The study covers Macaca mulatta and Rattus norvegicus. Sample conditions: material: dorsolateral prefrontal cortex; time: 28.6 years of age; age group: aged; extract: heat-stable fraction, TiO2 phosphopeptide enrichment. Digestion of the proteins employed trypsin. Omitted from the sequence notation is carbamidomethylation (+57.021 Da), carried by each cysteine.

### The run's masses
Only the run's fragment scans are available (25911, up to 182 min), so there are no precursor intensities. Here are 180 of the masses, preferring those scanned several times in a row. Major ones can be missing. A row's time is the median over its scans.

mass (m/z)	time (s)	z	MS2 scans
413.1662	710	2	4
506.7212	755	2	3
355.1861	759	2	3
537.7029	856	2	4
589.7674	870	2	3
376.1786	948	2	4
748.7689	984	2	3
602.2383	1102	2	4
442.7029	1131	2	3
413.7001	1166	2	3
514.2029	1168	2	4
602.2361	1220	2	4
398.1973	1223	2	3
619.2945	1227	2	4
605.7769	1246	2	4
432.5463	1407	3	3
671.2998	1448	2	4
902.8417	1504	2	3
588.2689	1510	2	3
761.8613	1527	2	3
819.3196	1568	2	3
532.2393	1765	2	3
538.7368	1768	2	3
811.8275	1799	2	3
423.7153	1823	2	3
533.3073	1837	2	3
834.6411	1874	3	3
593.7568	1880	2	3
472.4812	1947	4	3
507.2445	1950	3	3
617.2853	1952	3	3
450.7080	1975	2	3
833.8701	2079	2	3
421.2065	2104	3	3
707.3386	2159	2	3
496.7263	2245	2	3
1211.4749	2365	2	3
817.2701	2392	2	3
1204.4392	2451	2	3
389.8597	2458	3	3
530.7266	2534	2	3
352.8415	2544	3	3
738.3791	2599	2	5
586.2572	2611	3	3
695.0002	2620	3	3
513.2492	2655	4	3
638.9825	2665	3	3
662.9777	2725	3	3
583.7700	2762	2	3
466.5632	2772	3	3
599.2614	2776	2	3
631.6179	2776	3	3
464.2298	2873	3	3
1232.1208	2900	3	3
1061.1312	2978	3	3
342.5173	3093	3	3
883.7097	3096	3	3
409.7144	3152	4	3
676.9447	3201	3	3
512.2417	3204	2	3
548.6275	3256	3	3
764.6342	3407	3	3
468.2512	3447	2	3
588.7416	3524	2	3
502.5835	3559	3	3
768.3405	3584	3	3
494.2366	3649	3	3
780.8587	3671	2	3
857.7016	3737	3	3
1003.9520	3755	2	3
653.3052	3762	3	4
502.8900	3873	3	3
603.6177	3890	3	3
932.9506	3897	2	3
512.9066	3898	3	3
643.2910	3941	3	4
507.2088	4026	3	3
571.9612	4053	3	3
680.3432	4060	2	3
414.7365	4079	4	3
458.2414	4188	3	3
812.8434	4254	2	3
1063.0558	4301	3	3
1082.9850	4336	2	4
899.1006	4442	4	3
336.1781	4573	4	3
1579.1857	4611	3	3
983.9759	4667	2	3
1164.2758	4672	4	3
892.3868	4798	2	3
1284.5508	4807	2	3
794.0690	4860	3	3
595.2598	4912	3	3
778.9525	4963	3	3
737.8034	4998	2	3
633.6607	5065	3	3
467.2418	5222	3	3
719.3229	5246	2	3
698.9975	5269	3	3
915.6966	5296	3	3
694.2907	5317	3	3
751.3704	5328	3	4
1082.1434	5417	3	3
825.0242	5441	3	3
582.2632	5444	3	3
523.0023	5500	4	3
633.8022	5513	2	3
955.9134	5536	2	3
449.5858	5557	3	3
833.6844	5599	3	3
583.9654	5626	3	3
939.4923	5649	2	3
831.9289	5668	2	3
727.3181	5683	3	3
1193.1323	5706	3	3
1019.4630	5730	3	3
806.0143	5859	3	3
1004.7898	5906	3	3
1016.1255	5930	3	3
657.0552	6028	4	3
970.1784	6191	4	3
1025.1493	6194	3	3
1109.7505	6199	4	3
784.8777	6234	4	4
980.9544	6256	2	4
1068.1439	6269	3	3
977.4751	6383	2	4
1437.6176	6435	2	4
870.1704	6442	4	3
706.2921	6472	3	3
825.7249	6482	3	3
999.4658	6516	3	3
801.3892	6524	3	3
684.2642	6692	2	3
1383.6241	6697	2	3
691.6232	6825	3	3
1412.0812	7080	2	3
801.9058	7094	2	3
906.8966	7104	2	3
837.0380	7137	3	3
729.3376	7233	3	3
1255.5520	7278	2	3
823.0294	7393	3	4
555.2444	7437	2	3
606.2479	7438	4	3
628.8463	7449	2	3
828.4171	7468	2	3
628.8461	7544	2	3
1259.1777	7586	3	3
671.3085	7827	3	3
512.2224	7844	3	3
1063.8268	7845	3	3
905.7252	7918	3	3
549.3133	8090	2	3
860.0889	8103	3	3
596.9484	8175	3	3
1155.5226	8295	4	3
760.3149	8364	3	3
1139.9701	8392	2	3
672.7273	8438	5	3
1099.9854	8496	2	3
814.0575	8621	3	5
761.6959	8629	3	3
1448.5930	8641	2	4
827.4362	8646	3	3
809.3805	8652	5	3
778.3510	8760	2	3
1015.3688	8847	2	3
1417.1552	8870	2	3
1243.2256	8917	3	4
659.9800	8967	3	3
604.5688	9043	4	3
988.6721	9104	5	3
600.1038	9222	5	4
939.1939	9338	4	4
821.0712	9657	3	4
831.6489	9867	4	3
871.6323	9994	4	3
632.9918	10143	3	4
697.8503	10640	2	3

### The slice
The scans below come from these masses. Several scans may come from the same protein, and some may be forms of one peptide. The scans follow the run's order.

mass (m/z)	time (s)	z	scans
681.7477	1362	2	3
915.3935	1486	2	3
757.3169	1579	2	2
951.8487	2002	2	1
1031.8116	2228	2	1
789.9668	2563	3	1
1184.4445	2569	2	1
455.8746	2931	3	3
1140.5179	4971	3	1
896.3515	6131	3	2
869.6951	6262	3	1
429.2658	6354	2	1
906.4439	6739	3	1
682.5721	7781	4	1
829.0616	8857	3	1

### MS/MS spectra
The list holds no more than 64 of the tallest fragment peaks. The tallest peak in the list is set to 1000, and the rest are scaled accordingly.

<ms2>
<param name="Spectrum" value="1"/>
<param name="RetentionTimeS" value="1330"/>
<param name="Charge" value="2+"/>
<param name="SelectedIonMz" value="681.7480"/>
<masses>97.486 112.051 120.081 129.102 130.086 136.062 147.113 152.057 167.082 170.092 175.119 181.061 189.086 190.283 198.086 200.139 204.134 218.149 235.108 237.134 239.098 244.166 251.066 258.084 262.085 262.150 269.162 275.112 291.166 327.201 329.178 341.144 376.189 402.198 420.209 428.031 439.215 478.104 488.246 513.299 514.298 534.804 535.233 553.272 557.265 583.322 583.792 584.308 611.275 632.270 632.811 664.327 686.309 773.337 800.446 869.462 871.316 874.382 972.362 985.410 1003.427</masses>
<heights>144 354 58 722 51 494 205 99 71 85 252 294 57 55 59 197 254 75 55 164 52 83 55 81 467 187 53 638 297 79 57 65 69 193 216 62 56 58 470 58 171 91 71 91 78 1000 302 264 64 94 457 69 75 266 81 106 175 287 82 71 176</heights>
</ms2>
Best hit: NM(+15.99)ETSES(+79.97)PESR
ID confidence: highly likely, 95%
From: BTB/POZ domain-containing protein 8 (C1H1orf146, A0A5F8A6B3)
Fragment ions: {"175.119": "y1 +R", "262.150": "y2 +S", "488.246": "y4 +PE", "871.316": "y7 +SES(+79.97)", "972.362": "y8 +T", "262.085": "b2 +NM(+15.99)", "557.265": "y5-H3PO4", "686.309": "y6-H3PO4", "773.337": "y7-H3PO4", "874.382": "y8-H3PO4", "1003.427": "y9-H3PO4", "198.086": "b2-CH4SO"}

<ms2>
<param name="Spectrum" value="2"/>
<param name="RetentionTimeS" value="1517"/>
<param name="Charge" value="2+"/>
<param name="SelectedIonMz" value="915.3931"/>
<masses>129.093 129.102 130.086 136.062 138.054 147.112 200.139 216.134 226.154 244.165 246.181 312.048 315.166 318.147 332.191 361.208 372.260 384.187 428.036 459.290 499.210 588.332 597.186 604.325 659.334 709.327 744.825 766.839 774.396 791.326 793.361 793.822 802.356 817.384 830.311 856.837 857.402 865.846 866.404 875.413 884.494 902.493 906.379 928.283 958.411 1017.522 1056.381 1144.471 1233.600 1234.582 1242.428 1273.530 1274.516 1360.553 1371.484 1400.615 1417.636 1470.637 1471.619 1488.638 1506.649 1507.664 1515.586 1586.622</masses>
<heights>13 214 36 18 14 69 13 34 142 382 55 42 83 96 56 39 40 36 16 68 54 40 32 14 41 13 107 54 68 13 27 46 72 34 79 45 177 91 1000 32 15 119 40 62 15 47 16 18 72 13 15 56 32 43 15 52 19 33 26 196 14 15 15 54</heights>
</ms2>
Best hit: KADS(+79.97)DSEDKGEESKPK
ID confidence: almost certain, 99%
From: Chromobox 1 (CBX1, A0A5F7ZEG7)
Fragment ions: {"147.112": "y1 +K", "244.165": "y2 +P", "372.260": "y3 +K", "459.290": "y4 +S", "588.332": "y5 +E", "774.396": "y7 +GE", "902.493": "y8 +K", "1017.522": "y9 +D", "1233.600": "y11 +SE", "200.139": "b2 +KA", "315.166": "b3 +D", "597.186": "b5 +S(+79.97)D", "928.283": "b8 +SED", "1056.381": "b9 +K", "1242.428": "b11 +GE", "1371.484": "b12 +E", "1586.622": "b14 +SK", "793.822": "b14^2", "129.102": "y1-H2O", "130.086": "y1-NH3", "226.154": "y2-H2O", "884.494": "y8-H2O", "1417.636": "y13-H3PO4", "709.327": "y13-H3PO4^2", "766.839": "y14-H3PO4^2", "802.356": "y15-H3PO4^2", "384.187": "b4-H3PO4", "499.210": "b5-H3PO4", "830.311": "b8-H3PO4", "958.411": "b9-H3PO4", "1144.471": "b11-H3PO4", "1273.530": "b12-H3PO4", "1360.553": "b13-H3PO4", "1488.638": "b14-H3PO4", "744.825": "b14-H3PO4^2", "793.361": "b15-H3PO4^2", "866.404": "p-H3PO4^2", "906.379": "p-H2O^2", "216.134": "SK internal"}

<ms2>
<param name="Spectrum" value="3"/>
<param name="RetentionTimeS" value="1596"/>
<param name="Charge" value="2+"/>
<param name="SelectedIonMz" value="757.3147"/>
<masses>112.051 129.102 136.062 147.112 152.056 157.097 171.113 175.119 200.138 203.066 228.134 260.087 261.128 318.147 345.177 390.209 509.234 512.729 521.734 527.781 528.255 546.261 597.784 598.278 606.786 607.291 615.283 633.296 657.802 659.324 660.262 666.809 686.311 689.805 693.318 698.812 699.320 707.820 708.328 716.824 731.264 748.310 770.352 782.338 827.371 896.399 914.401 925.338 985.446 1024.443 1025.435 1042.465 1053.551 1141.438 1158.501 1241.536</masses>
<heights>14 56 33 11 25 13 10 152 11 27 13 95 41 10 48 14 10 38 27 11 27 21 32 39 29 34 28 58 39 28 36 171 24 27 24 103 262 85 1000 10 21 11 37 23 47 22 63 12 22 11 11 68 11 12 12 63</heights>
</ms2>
Best hit: SDGLGASGHSSS(+79.97)TNR as its M+1 isotope
ID confidence: about even, 45%
Other possibilities: SDGLGASGHSS(+79.97)STNR as its M+1 isotope (about even, 40%); SDGLGASGHS(+79.97)SSTNR as its M+1 isotope (less likely, 10%)
The site of the modification is ambiguous.
From: BTB/POZ domain-containing protein 8 (C1H1orf146, A0A5F8A6B3)
Fragment ions for the leading candidate: {"175.119": "y1 +R", "390.209": "y3 +TN", "731.264": "y6 +SSS(+79.97)", "203.066": "b2 +SD", "260.087": "b3 +G", "782.338": "b9", "546.261": "y5-H3PO4", "633.296": "y6-H3PO4", "770.352": "y7-H3PO4", "827.371": "y8-H3PO4", "914.401": "y9-H3PO4", "985.446": "y10-H3PO4", "1042.465": "y11-H3PO4", "521.734": "y11-H3PO4^2", "606.786": "y13-H3PO4^2", "1025.435": "b12-H3PO4", "707.820": "p-H3PO4^2", "228.134": "GLG internal", "607.291": "y13-H3PO4^2+i"}

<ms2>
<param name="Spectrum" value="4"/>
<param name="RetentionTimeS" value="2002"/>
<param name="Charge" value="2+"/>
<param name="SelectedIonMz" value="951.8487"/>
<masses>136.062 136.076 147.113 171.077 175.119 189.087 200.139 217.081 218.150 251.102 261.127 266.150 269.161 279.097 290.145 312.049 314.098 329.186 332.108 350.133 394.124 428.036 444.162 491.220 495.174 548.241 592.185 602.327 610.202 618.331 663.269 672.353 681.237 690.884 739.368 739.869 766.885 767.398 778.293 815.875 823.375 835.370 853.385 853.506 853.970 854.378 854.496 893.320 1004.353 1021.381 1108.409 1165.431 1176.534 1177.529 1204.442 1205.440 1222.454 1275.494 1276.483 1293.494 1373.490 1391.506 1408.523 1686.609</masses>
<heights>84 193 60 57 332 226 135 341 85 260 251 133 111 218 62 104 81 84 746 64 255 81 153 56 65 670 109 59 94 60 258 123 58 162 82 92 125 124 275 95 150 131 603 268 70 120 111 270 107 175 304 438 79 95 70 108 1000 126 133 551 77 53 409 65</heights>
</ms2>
Best hit: SEDYDAGGSQDDDGSNDR
ID confidence: almost certain, 99%
From: BTB/POZ domain-containing protein 8 (C1H1orf146, A0A5F8A6B3)
Fragment ions: {"175.119": "y1 +R", "290.145": "y2 +D", "491.220": "y4 +SN", "548.241": "y5 +G", "663.269": "y6 +D", "778.293": "y7 +D", "893.320": "y8 +D", "1021.381": "y9 +Q", "1108.409": "y10 +S", "1165.431": "y11 +G", "1222.454": "y12 +G", "1293.494": "y13 +A", "1408.523": "y14 +D", "1686.609": "y16 +DY", "217.081": "b2 +SE", "332.108": "b3 +D", "495.174": "b4 +Y", "610.202": "b5 +D", "681.237": "b6 +A", "1004.353": "y9-NH3", "1204.442": "y12-H2O", "1205.440": "y12-NH3", "1275.494": "y13-H2O", "1391.506": "y14-NH3", "314.098": "b3-H2O", "592.185": "b5-H2O", "189.087": "a2", "251.102": "DY-CO internal", "279.097": "DY internal", "350.133": "YDA internal", "394.124": "DYD internal", "136.076": "Y immonium"}

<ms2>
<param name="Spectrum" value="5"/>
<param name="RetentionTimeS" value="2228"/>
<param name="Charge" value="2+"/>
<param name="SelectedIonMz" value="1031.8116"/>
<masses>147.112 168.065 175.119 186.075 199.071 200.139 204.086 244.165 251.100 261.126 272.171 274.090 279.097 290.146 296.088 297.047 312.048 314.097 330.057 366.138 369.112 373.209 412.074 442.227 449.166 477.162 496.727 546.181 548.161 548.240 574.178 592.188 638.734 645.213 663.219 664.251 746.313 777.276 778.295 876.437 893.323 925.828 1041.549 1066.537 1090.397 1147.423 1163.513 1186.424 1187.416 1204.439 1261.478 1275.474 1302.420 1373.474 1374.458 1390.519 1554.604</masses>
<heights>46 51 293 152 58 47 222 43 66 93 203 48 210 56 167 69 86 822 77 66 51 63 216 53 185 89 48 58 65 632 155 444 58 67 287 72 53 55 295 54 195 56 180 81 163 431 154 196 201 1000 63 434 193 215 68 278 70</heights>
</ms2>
Against scan 4, the neutral mass is about 159.93 Da heavier. The peaks in common include scan 4's y1, y2, y5, y7 and y8.
Best hit: S(+79.97)EDYDAGGS(+79.97)QDDDGSNDR
ID confidence: almost certain, 99%
From: BTB/POZ domain-containing protein 8 (C1H1orf146, A0A5F8A6B3)
Fragment ions: {"175.119": "y1 +R", "290.146": "y2 +D", "548.240": "y5 +GSN", "778.295": "y7 +DD", "893.323": "y8 +D", "1302.420": "y12", "297.047": "b2 +S(+79.97)E", "412.074": "b3 +D", "1090.397": "y10-H3PO4", "1147.423": "y11-H3PO4", "1204.439": "y12-H3PO4", "1275.474": "y13-H3PO4", "1390.519": "y14-H3PO4", "199.071": "b2-H3PO4", "314.097": "b3-H3PO4", "477.162": "b4-H3PO4", "592.188": "b5-H3PO4", "663.219": "b6-H3PO4", "251.100": "DY-CO internal", "279.097": "DY internal"}

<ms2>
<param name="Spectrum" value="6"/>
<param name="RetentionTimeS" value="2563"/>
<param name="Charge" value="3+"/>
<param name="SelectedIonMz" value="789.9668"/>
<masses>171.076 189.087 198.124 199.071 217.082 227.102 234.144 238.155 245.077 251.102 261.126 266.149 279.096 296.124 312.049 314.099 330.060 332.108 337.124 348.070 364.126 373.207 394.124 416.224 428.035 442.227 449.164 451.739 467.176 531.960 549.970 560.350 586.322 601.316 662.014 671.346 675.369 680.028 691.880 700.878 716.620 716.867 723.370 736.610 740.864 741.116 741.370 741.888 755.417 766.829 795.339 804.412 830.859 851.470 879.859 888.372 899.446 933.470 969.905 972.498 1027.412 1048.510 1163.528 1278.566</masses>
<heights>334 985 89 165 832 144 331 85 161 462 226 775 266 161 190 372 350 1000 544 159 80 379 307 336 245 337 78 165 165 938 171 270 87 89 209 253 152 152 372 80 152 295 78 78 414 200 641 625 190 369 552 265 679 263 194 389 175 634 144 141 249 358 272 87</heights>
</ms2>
Best hit: SEDYDAGGS(+79.97)QDDDGSNDRGISK
ID confidence: almost certain, 99%
From: BTB/POZ domain-containing protein 8 (C1H1orf146, A0A5F8A6B3)
Fragment ions: {"234.144": "y2 +SK", "560.350": "y5 +RGI", "675.369": "y6 +D", "933.470": "y9 +GSN", "1048.510": "y10 +D", "1163.528": "y11 +D", "1278.566": "y12 +D", "879.859": "y17^2", "217.082": "b2 +SE", "332.108": "b3 +D", "766.829": "y15-H3PO4^2", "795.339": "y16-H3PO4^2", "830.859": "y17-H3PO4^2", "888.372": "y18-H3PO4^2", "969.905": "y19-H3PO4^2", "1027.412": "y20-H3PO4^2", "199.071": "b2-H2O", "314.099": "b3-H2O", "189.087": "a2", "245.077": "ED internal", "251.102": "DY-CO internal", "279.096": "DY internal", "394.124": "DYD internal"}

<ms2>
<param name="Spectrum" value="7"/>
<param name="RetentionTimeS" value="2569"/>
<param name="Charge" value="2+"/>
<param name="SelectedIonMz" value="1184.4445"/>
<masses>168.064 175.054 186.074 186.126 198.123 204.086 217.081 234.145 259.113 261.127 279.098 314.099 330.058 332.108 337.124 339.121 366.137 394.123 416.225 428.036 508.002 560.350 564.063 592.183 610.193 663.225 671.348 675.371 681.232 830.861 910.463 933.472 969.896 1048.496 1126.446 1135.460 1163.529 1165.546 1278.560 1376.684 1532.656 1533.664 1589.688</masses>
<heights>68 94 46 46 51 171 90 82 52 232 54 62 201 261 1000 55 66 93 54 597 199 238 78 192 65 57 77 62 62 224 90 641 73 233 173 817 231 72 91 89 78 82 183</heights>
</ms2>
Same neutral mass as scan 6, at another charge and at about the same time. The peaks in common include that scan's b3, y2, y5, y6, y9, y10, y11 and y12.
Best hit: SEDYDAGGS(+79.97)QDDDGSNDRGISK
ID confidence: almost certain, 99%
From: BTB/POZ domain-containing protein 8 (C1H1orf146, A0A5F8A6B3)
Fragment ions: {"234.145": "y2 +SK", "560.350": "y5 +RGI", "675.371": "y6 +D", "933.472": "y9 +GSN", "1048.496": "y10 +D", "1163.529": "y11 +D", "1278.560": "y12 +D", "217.081": "b2 +SE", "332.108": "b3 +D", "610.193": "b5 +YD", "681.232": "b6 +A", "1532.656": "y15-H3PO4", "1589.688": "y16-H3PO4", "830.861": "y17-H3PO4^2", "969.896": "y19-H3PO4^2", "314.099": "b3-H2O", "592.183": "b5-H2O", "663.225": "b6-H2O", "1135.460": "p-H3PO4^2", "279.098": "DY internal", "394.123": "DYD internal", "1533.664": "y15-H3PO4+i"}

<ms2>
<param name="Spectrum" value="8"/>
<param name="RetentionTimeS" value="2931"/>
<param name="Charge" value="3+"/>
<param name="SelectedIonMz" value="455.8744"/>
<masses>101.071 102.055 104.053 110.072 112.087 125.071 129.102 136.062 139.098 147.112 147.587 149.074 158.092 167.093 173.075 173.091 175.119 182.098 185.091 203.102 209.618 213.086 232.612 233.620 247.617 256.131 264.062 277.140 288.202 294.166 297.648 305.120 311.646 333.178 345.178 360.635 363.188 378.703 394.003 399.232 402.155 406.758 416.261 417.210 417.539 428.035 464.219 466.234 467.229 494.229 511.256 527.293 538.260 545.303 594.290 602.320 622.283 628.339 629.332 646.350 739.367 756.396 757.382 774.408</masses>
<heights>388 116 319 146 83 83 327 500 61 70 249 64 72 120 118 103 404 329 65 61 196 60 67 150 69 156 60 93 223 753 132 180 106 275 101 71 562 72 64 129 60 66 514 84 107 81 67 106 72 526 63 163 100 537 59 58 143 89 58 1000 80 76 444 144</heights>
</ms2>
Best hit: RHS(+79.97)MQTEQIR
ID confidence: almost certain, 99%
From: Ankyrin repeat domain 34A (ANKRD34A, G7MG31)
Fragment ions: {"175.119": "y1 +R", "288.202": "y2 +I", "416.261": "y3 +Q", "545.303": "y4 +E", "646.350": "y5 +T", "774.408": "y6 +Q", "294.166": "b2 +RH", "147.587": "b2^2", "360.635": "b5^2 +S(+79.97)MQ", "158.092": "y1-NH3", "399.232": "y3-NH3", "527.293": "y4-H2O", "628.339": "y5-H2O", "756.396": "y6-H2O", "757.382": "y6-NH3", "378.703": "y6-H2O^2", "277.140": "b2-NH3", "363.188": "b3-H3PO4", "182.098": "b3-H3PO4^2", "494.229": "b4-H3PO4", "247.617": "b4-H3PO4^2", "622.283": "b5-H3PO4", "311.646": "b5-H3PO4^2", "402.155": "b6-H2O^2", "101.071": "Q immonium", "102.055": "E immonium", "104.053": "M immonium", "110.072": "H immonium", "112.087": "R-NH3 immonium"}

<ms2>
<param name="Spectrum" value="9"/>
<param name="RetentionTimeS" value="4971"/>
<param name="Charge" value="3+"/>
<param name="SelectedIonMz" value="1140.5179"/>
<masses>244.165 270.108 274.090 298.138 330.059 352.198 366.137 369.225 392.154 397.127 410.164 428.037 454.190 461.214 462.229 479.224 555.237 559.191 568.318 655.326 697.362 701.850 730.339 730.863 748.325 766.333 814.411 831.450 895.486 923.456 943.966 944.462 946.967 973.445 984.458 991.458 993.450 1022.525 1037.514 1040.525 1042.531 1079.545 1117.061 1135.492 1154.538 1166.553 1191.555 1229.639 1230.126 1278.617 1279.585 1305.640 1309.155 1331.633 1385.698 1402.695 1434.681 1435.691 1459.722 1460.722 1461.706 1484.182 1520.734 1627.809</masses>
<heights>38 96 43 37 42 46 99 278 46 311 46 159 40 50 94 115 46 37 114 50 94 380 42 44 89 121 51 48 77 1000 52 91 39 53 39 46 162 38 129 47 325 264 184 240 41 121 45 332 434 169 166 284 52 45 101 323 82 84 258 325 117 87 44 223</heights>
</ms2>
Best hit: GTEPS(+79.97)PGGTPQPSRPVS(+79.97)PAGPPEGVPEEAQPPR
ID confidence: more likely than not, 75%
Other possibilities: GT(+79.97)EPSPGGTPQPSRPVS(+79.97)PAGPPEGVPEEAQPPR (less likely, 10%)
The site of the modification is ambiguous.
From: BAF chromatin remodeling complex subunit BCL7C (BCL7C, F7DNX6)
Fragment ions for the leading candidate: {"369.225": "y3 +PPR", "568.318": "y5 +AQ", "697.362": "y6 +E", "923.456": "y8 +PE", "462.229": "y8^2", "1022.525": "y9 +V", "1079.545": "y10 +G", "1305.640": "y12 +PE", "1402.695": "y13 +P", "701.850": "y13^2", "1459.722": "y14 +G", "1627.809": "y16 +PA", "814.411": "y16^2", "1278.617": "y24^2", "1434.681": "y28^2", "352.198": "y3-NH3", "1191.555": "y11-NH3", "1117.061": "y22-H3PO4^2", "1229.639": "y24-H3PO4^2", "1385.698": "y28-H3PO4^2", "270.108": "b3-H2O", "454.190": "b5-H3PO4", "766.333": "b9-H3PO4", "991.458": "b11-H3PO4", "1331.633": "b14-H3PO4", "555.237": "PEEAQ internal", "1460.722": "y14+i"}

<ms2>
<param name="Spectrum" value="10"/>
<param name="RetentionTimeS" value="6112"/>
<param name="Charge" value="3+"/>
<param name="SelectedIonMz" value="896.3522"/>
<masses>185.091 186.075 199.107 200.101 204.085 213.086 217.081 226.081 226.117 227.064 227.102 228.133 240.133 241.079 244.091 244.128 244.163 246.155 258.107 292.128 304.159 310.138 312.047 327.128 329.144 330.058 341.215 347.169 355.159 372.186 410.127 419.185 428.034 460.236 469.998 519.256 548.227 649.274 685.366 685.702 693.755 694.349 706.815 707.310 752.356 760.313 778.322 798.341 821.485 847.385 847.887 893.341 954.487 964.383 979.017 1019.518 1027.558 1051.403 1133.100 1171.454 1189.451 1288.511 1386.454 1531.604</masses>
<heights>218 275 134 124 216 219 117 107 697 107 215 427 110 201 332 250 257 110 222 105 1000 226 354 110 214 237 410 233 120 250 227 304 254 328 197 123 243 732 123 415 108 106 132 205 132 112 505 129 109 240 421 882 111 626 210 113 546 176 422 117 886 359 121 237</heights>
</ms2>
Best hit: GSVQFAQEIDQVS(+79.97)S(+79.97)SADETEDER
ID confidence: highly likely, 90%
Other possibilities: GSVQFAQEIDQVS(+79.97)SS(+79.97)ADETEDER (less likely, 5%)
The site of the modification is ambiguous.
From: BTB/POZ domain-containing protein 8 (C1H1orf146, A0A5F8A6B3)
Fragment ions for the leading candidate: {"304.159": "y2 +ER", "419.185": "y3 +D", "548.227": "y4 +E", "649.274": "y5 +T", "778.322": "y6 +E", "893.341": "y7 +D", "964.383": "y8 +A", "1051.403": "y9 +S", "244.128": "b3 +GSV", "372.186": "b4 +Q", "519.256": "b5 +F", "847.385": "b8 +AQE", "760.313": "y6-H2O", "693.755": "y12-H3PO4^2", "226.117": "b3-H2O", "355.159": "b4-NH3", "329.144": "AQE internal", "347.169": "QFA internal"}

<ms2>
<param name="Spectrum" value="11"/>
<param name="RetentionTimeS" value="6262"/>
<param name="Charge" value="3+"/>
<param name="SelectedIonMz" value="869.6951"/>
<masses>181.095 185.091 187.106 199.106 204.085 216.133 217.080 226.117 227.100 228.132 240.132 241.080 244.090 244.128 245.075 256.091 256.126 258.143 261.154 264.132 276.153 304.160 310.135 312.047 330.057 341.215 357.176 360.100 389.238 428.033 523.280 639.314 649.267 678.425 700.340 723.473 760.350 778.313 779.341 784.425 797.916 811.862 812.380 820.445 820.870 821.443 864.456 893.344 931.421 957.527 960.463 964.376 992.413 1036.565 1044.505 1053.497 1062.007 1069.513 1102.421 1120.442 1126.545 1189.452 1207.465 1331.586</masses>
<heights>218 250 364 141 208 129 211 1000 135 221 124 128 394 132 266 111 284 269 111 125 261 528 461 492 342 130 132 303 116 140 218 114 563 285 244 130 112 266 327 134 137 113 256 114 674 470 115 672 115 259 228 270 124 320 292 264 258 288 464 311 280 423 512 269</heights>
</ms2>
Best hit: GSVQFAQEIDQVSS(+79.97)SADETEDER
ID confidence: about even, 45%
Other possibilities: GSVQFAQEIDQVSSS(+79.97)ADETEDER (less likely, 30%); GSVQFAQEIDQVS(+79.97)SSADETEDER (less likely, 10%)
The site of the modification is ambiguous.
From: BTB/POZ domain-containing protein 8 (C1H1orf146, A0A5F8A6B3)
Fragment ions for the leading candidate: {"304.160": "y2 +ER", "649.267": "y5 +TED", "778.313": "y6 +E", "893.344": "y7 +D", "964.376": "y8 +A", "244.128": "b3 +GSV", "960.463": "b9", "1120.442": "y10-H3PO4", "1207.465": "y11-H3PO4", "226.117": "b3-H2O", "700.340": "b7-H2O", "216.133": "a3", "357.176": "IDQ internal"}

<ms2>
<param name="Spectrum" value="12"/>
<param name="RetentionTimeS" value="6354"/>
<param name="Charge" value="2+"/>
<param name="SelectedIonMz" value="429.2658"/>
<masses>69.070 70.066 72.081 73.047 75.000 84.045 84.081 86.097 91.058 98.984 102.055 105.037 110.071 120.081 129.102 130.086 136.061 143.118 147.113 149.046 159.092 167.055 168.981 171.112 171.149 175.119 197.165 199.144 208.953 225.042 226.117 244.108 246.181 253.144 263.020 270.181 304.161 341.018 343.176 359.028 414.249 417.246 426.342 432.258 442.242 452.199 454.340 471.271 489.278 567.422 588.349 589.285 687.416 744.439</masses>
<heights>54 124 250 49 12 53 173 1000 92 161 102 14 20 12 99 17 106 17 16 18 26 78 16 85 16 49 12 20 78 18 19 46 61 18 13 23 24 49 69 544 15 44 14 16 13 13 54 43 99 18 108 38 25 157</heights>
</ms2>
Best hit: IGVVGWVK
ID confidence: almost certain, 99%
From: Acylphosphatase (ACYP2, A0A1D5RJS7)
Fragment ions: {"147.113": "y1 +K", "246.181": "y2 +V", "432.258": "y3 +W", "489.278": "y4 +G", "588.349": "y5 +V", "687.416": "y6 +V", "744.439": "y7 +G", "171.112": "b2 +IG", "270.181": "b3 +V", "129.102": "y1-H2O", "130.086": "y1-NH3", "414.249": "y3-H2O", "471.271": "y4-H2O", "143.118": "a2", "171.149": "VV-CO internal", "199.144": "VV internal", "244.108": "GW internal", "343.176": "VGW internal", "442.242": "VVGW internal", "72.081": "V immonium", "84.081": "K-NH3 immonium", "86.097": "L/I immonium", "159.092": "W immonium"}

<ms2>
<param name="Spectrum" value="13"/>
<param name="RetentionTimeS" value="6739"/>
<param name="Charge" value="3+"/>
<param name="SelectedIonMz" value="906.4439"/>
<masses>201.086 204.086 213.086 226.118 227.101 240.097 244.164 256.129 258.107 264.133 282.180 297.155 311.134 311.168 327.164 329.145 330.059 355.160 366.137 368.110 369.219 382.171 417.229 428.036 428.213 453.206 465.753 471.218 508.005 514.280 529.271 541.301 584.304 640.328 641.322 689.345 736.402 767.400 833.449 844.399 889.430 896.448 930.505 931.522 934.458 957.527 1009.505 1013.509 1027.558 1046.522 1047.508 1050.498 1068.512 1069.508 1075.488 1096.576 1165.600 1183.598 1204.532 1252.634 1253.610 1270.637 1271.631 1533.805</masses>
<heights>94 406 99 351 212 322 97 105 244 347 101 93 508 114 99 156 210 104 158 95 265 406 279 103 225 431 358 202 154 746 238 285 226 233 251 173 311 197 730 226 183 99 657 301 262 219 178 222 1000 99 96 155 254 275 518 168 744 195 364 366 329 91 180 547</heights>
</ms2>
Best hit: EQAAALGPASATPALSSS(+79.97)PPPPSTLYR
ID confidence: highly likely, 90%
Other possibilities: EQAAALGPASATPALSS(+79.97)SPPPPSTLYR (less likely, 5%)
The site of the modification is ambiguous.
From: Neuronal tyrosine-phosphorylated phosphoinositide-3-kinase adaptor 2 (NYAP2, A0A1D5QY88)
Fragment ions for the leading candidate: {"736.402": "y6", "833.449": "y7 +P", "417.229": "y7^2", "930.505": "y8 +P", "465.753": "y8^2", "1027.558": "y9 +P", "514.280": "y9^2", "258.107": "b2 +EQ", "329.145": "b3 +A", "471.218": "b5 +AA", "584.304": "b6 +L", "641.322": "b7 +G", "896.448": "b10 +PAS", "1165.600": "b13 +ATP", "311.168": "y5-H2O^2", "1096.576": "y10-H3PO4", "1183.598": "y11-H3PO4", "1270.637": "y12-H3PO4", "240.097": "b2-H2O", "311.134": "b3-H2O", "382.171": "b4-H2O", "453.206": "b5-H2O", "226.118": "GPA internal", "256.129": "PAS internal", "282.180": "PAL internal", "327.164": "PASA internal", "428.213": "PASAT internal"}

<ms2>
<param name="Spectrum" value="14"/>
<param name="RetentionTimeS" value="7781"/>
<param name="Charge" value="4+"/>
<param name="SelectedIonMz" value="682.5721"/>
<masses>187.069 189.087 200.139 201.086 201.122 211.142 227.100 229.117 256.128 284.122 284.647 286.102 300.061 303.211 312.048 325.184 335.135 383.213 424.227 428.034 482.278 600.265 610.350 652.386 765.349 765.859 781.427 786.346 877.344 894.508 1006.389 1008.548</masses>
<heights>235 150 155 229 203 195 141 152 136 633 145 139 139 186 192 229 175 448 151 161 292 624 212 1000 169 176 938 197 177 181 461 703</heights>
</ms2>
Best hit: EATSDPSRT(+79.97)PEEEPLNLEGLVAHR
ID confidence: about even, 40%
Other possibilities: EATSDPS(+79.97)RTPEEEPLNLEGLVAHR (less likely, 20%); EATS(+79.97)DPSRTPEEEPLNLEGLVAHR (less likely, 15%); EAT(+79.97)SDPSRTPEEEPLNLEGLVAHR (less likely, 10%)
The site of the modification is ambiguous.
From: a variant or close relative of Tensin-1 (TNS1, A0A5F7ZJ21)
Fragment ions for the leading candidate: {"383.213": "y3 +AHR", "482.278": "y4 +V", "652.386": "y6 +GL", "781.427": "y7 +E", "894.508": "y8 +L", "1008.548": "y9 +N", "201.086": "b2 +EA", "284.122": "b3-H2O", "187.069": "EG internal", "189.087": "TS internal", "211.142": "PL internal", "227.100": "PE internal", "325.184": "PLN internal"}

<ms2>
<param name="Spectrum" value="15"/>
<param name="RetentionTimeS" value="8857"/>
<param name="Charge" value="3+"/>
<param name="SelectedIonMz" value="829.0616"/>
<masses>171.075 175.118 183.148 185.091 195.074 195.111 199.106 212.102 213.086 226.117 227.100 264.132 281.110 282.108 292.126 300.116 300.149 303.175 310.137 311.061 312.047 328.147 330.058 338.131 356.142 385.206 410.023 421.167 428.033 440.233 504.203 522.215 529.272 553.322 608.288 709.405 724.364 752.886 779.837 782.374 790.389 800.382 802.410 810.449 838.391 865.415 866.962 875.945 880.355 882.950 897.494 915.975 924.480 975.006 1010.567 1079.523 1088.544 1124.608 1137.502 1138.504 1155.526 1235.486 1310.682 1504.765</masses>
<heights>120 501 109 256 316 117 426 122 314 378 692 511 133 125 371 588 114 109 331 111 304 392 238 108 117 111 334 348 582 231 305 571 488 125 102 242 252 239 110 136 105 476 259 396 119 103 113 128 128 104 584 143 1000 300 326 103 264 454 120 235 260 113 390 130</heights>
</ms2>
Best hit: ET(+79.97)PETPFVGHWNLSTGVLHQR
ID confidence: almost certain, 98%
From: BTB/POZ domain-containing protein 8 (C1H1orf146, A0A5F8A6B3)
Fragment ions: {"175.118": "y1 +R", "303.175": "y2 +Q", "440.233": "y3 +H", "553.322": "y4 +L", "709.405": "y6 +GV", "810.449": "y7 +T", "1010.567": "y9 +LS", "1124.608": "y10 +N", "1310.682": "y11 +W", "1504.765": "y13 +GH", "752.886": "y13^2", "924.480": "y16^2 +PFV", "975.006": "y17^2 +T", "311.061": "b2 +ET(+79.97)", "915.975": "y16-NH3^2", "213.086": "b2-H3PO4", "310.137": "b3-H3PO4", "328.147": "PET internal"}

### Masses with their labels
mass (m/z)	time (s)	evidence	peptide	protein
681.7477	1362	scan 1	NM(+15.99)ETSES(+79.97)PESR	C1H1orf146
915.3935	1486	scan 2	KADS(+79.97)DSEDKGEESKPK	CBX1
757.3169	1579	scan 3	SDGLGASGHSSS(+79.97)TNR as its M+1 isotope (site uncertain)	C1H1orf146
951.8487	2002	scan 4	SEDYDAGGSQDDDGSNDR	C1H1orf146
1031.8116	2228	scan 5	S(+79.97)EDYDAGGS(+79.97)QDDDGSNDR	C1H1orf146
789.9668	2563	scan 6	SEDYDAGGS(+79.97)QDDDGSNDRGISK	C1H1orf146
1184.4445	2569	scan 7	SEDYDAGGS(+79.97)QDDDGSNDRGISK	C1H1orf146
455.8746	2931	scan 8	RHS(+79.97)MQTEQIR	ANKRD34A
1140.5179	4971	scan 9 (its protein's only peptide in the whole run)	GTEPS(+79.97)PGGTPQPSRPVS(+79.97)PAGPPEGVPEEAQPPR (site uncertain)	BCL7C (rests on one peptide)
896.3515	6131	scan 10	GSVQFAQEIDQVS(+79.97)S(+79.97)SADETEDER (site uncertain)	C1H1orf146
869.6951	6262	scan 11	GSVQFAQEIDQVSS(+79.97)SADETEDER (site uncertain)	C1H1orf146
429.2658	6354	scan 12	IGVVGWVK	ACYP2
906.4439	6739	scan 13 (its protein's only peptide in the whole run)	EQAAALGPASATPALSSS(+79.97)PPPPSTLYR (site uncertain)	NYAP2 (rests on one peptide)
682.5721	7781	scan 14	EATSDPSRT(+79.97)PEEEPLNLEGLVAHR (site uncertain)	a variant or close relative of TNS1
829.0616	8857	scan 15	ET(+79.97)PETPFVGHWNLSTGVLHQR	C1H1orf146

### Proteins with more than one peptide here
- Scans 1, 3, 4, 5, 6, 7, 10, 11 and 15: 6 peptides of BTB/POZ domain-containing protein 8 (C1H1orf146, A0A5F8A6B3). These scans cover residues 751-765, 1385-1416, 1437-1458 and 1538-1560 of its 1964 residues.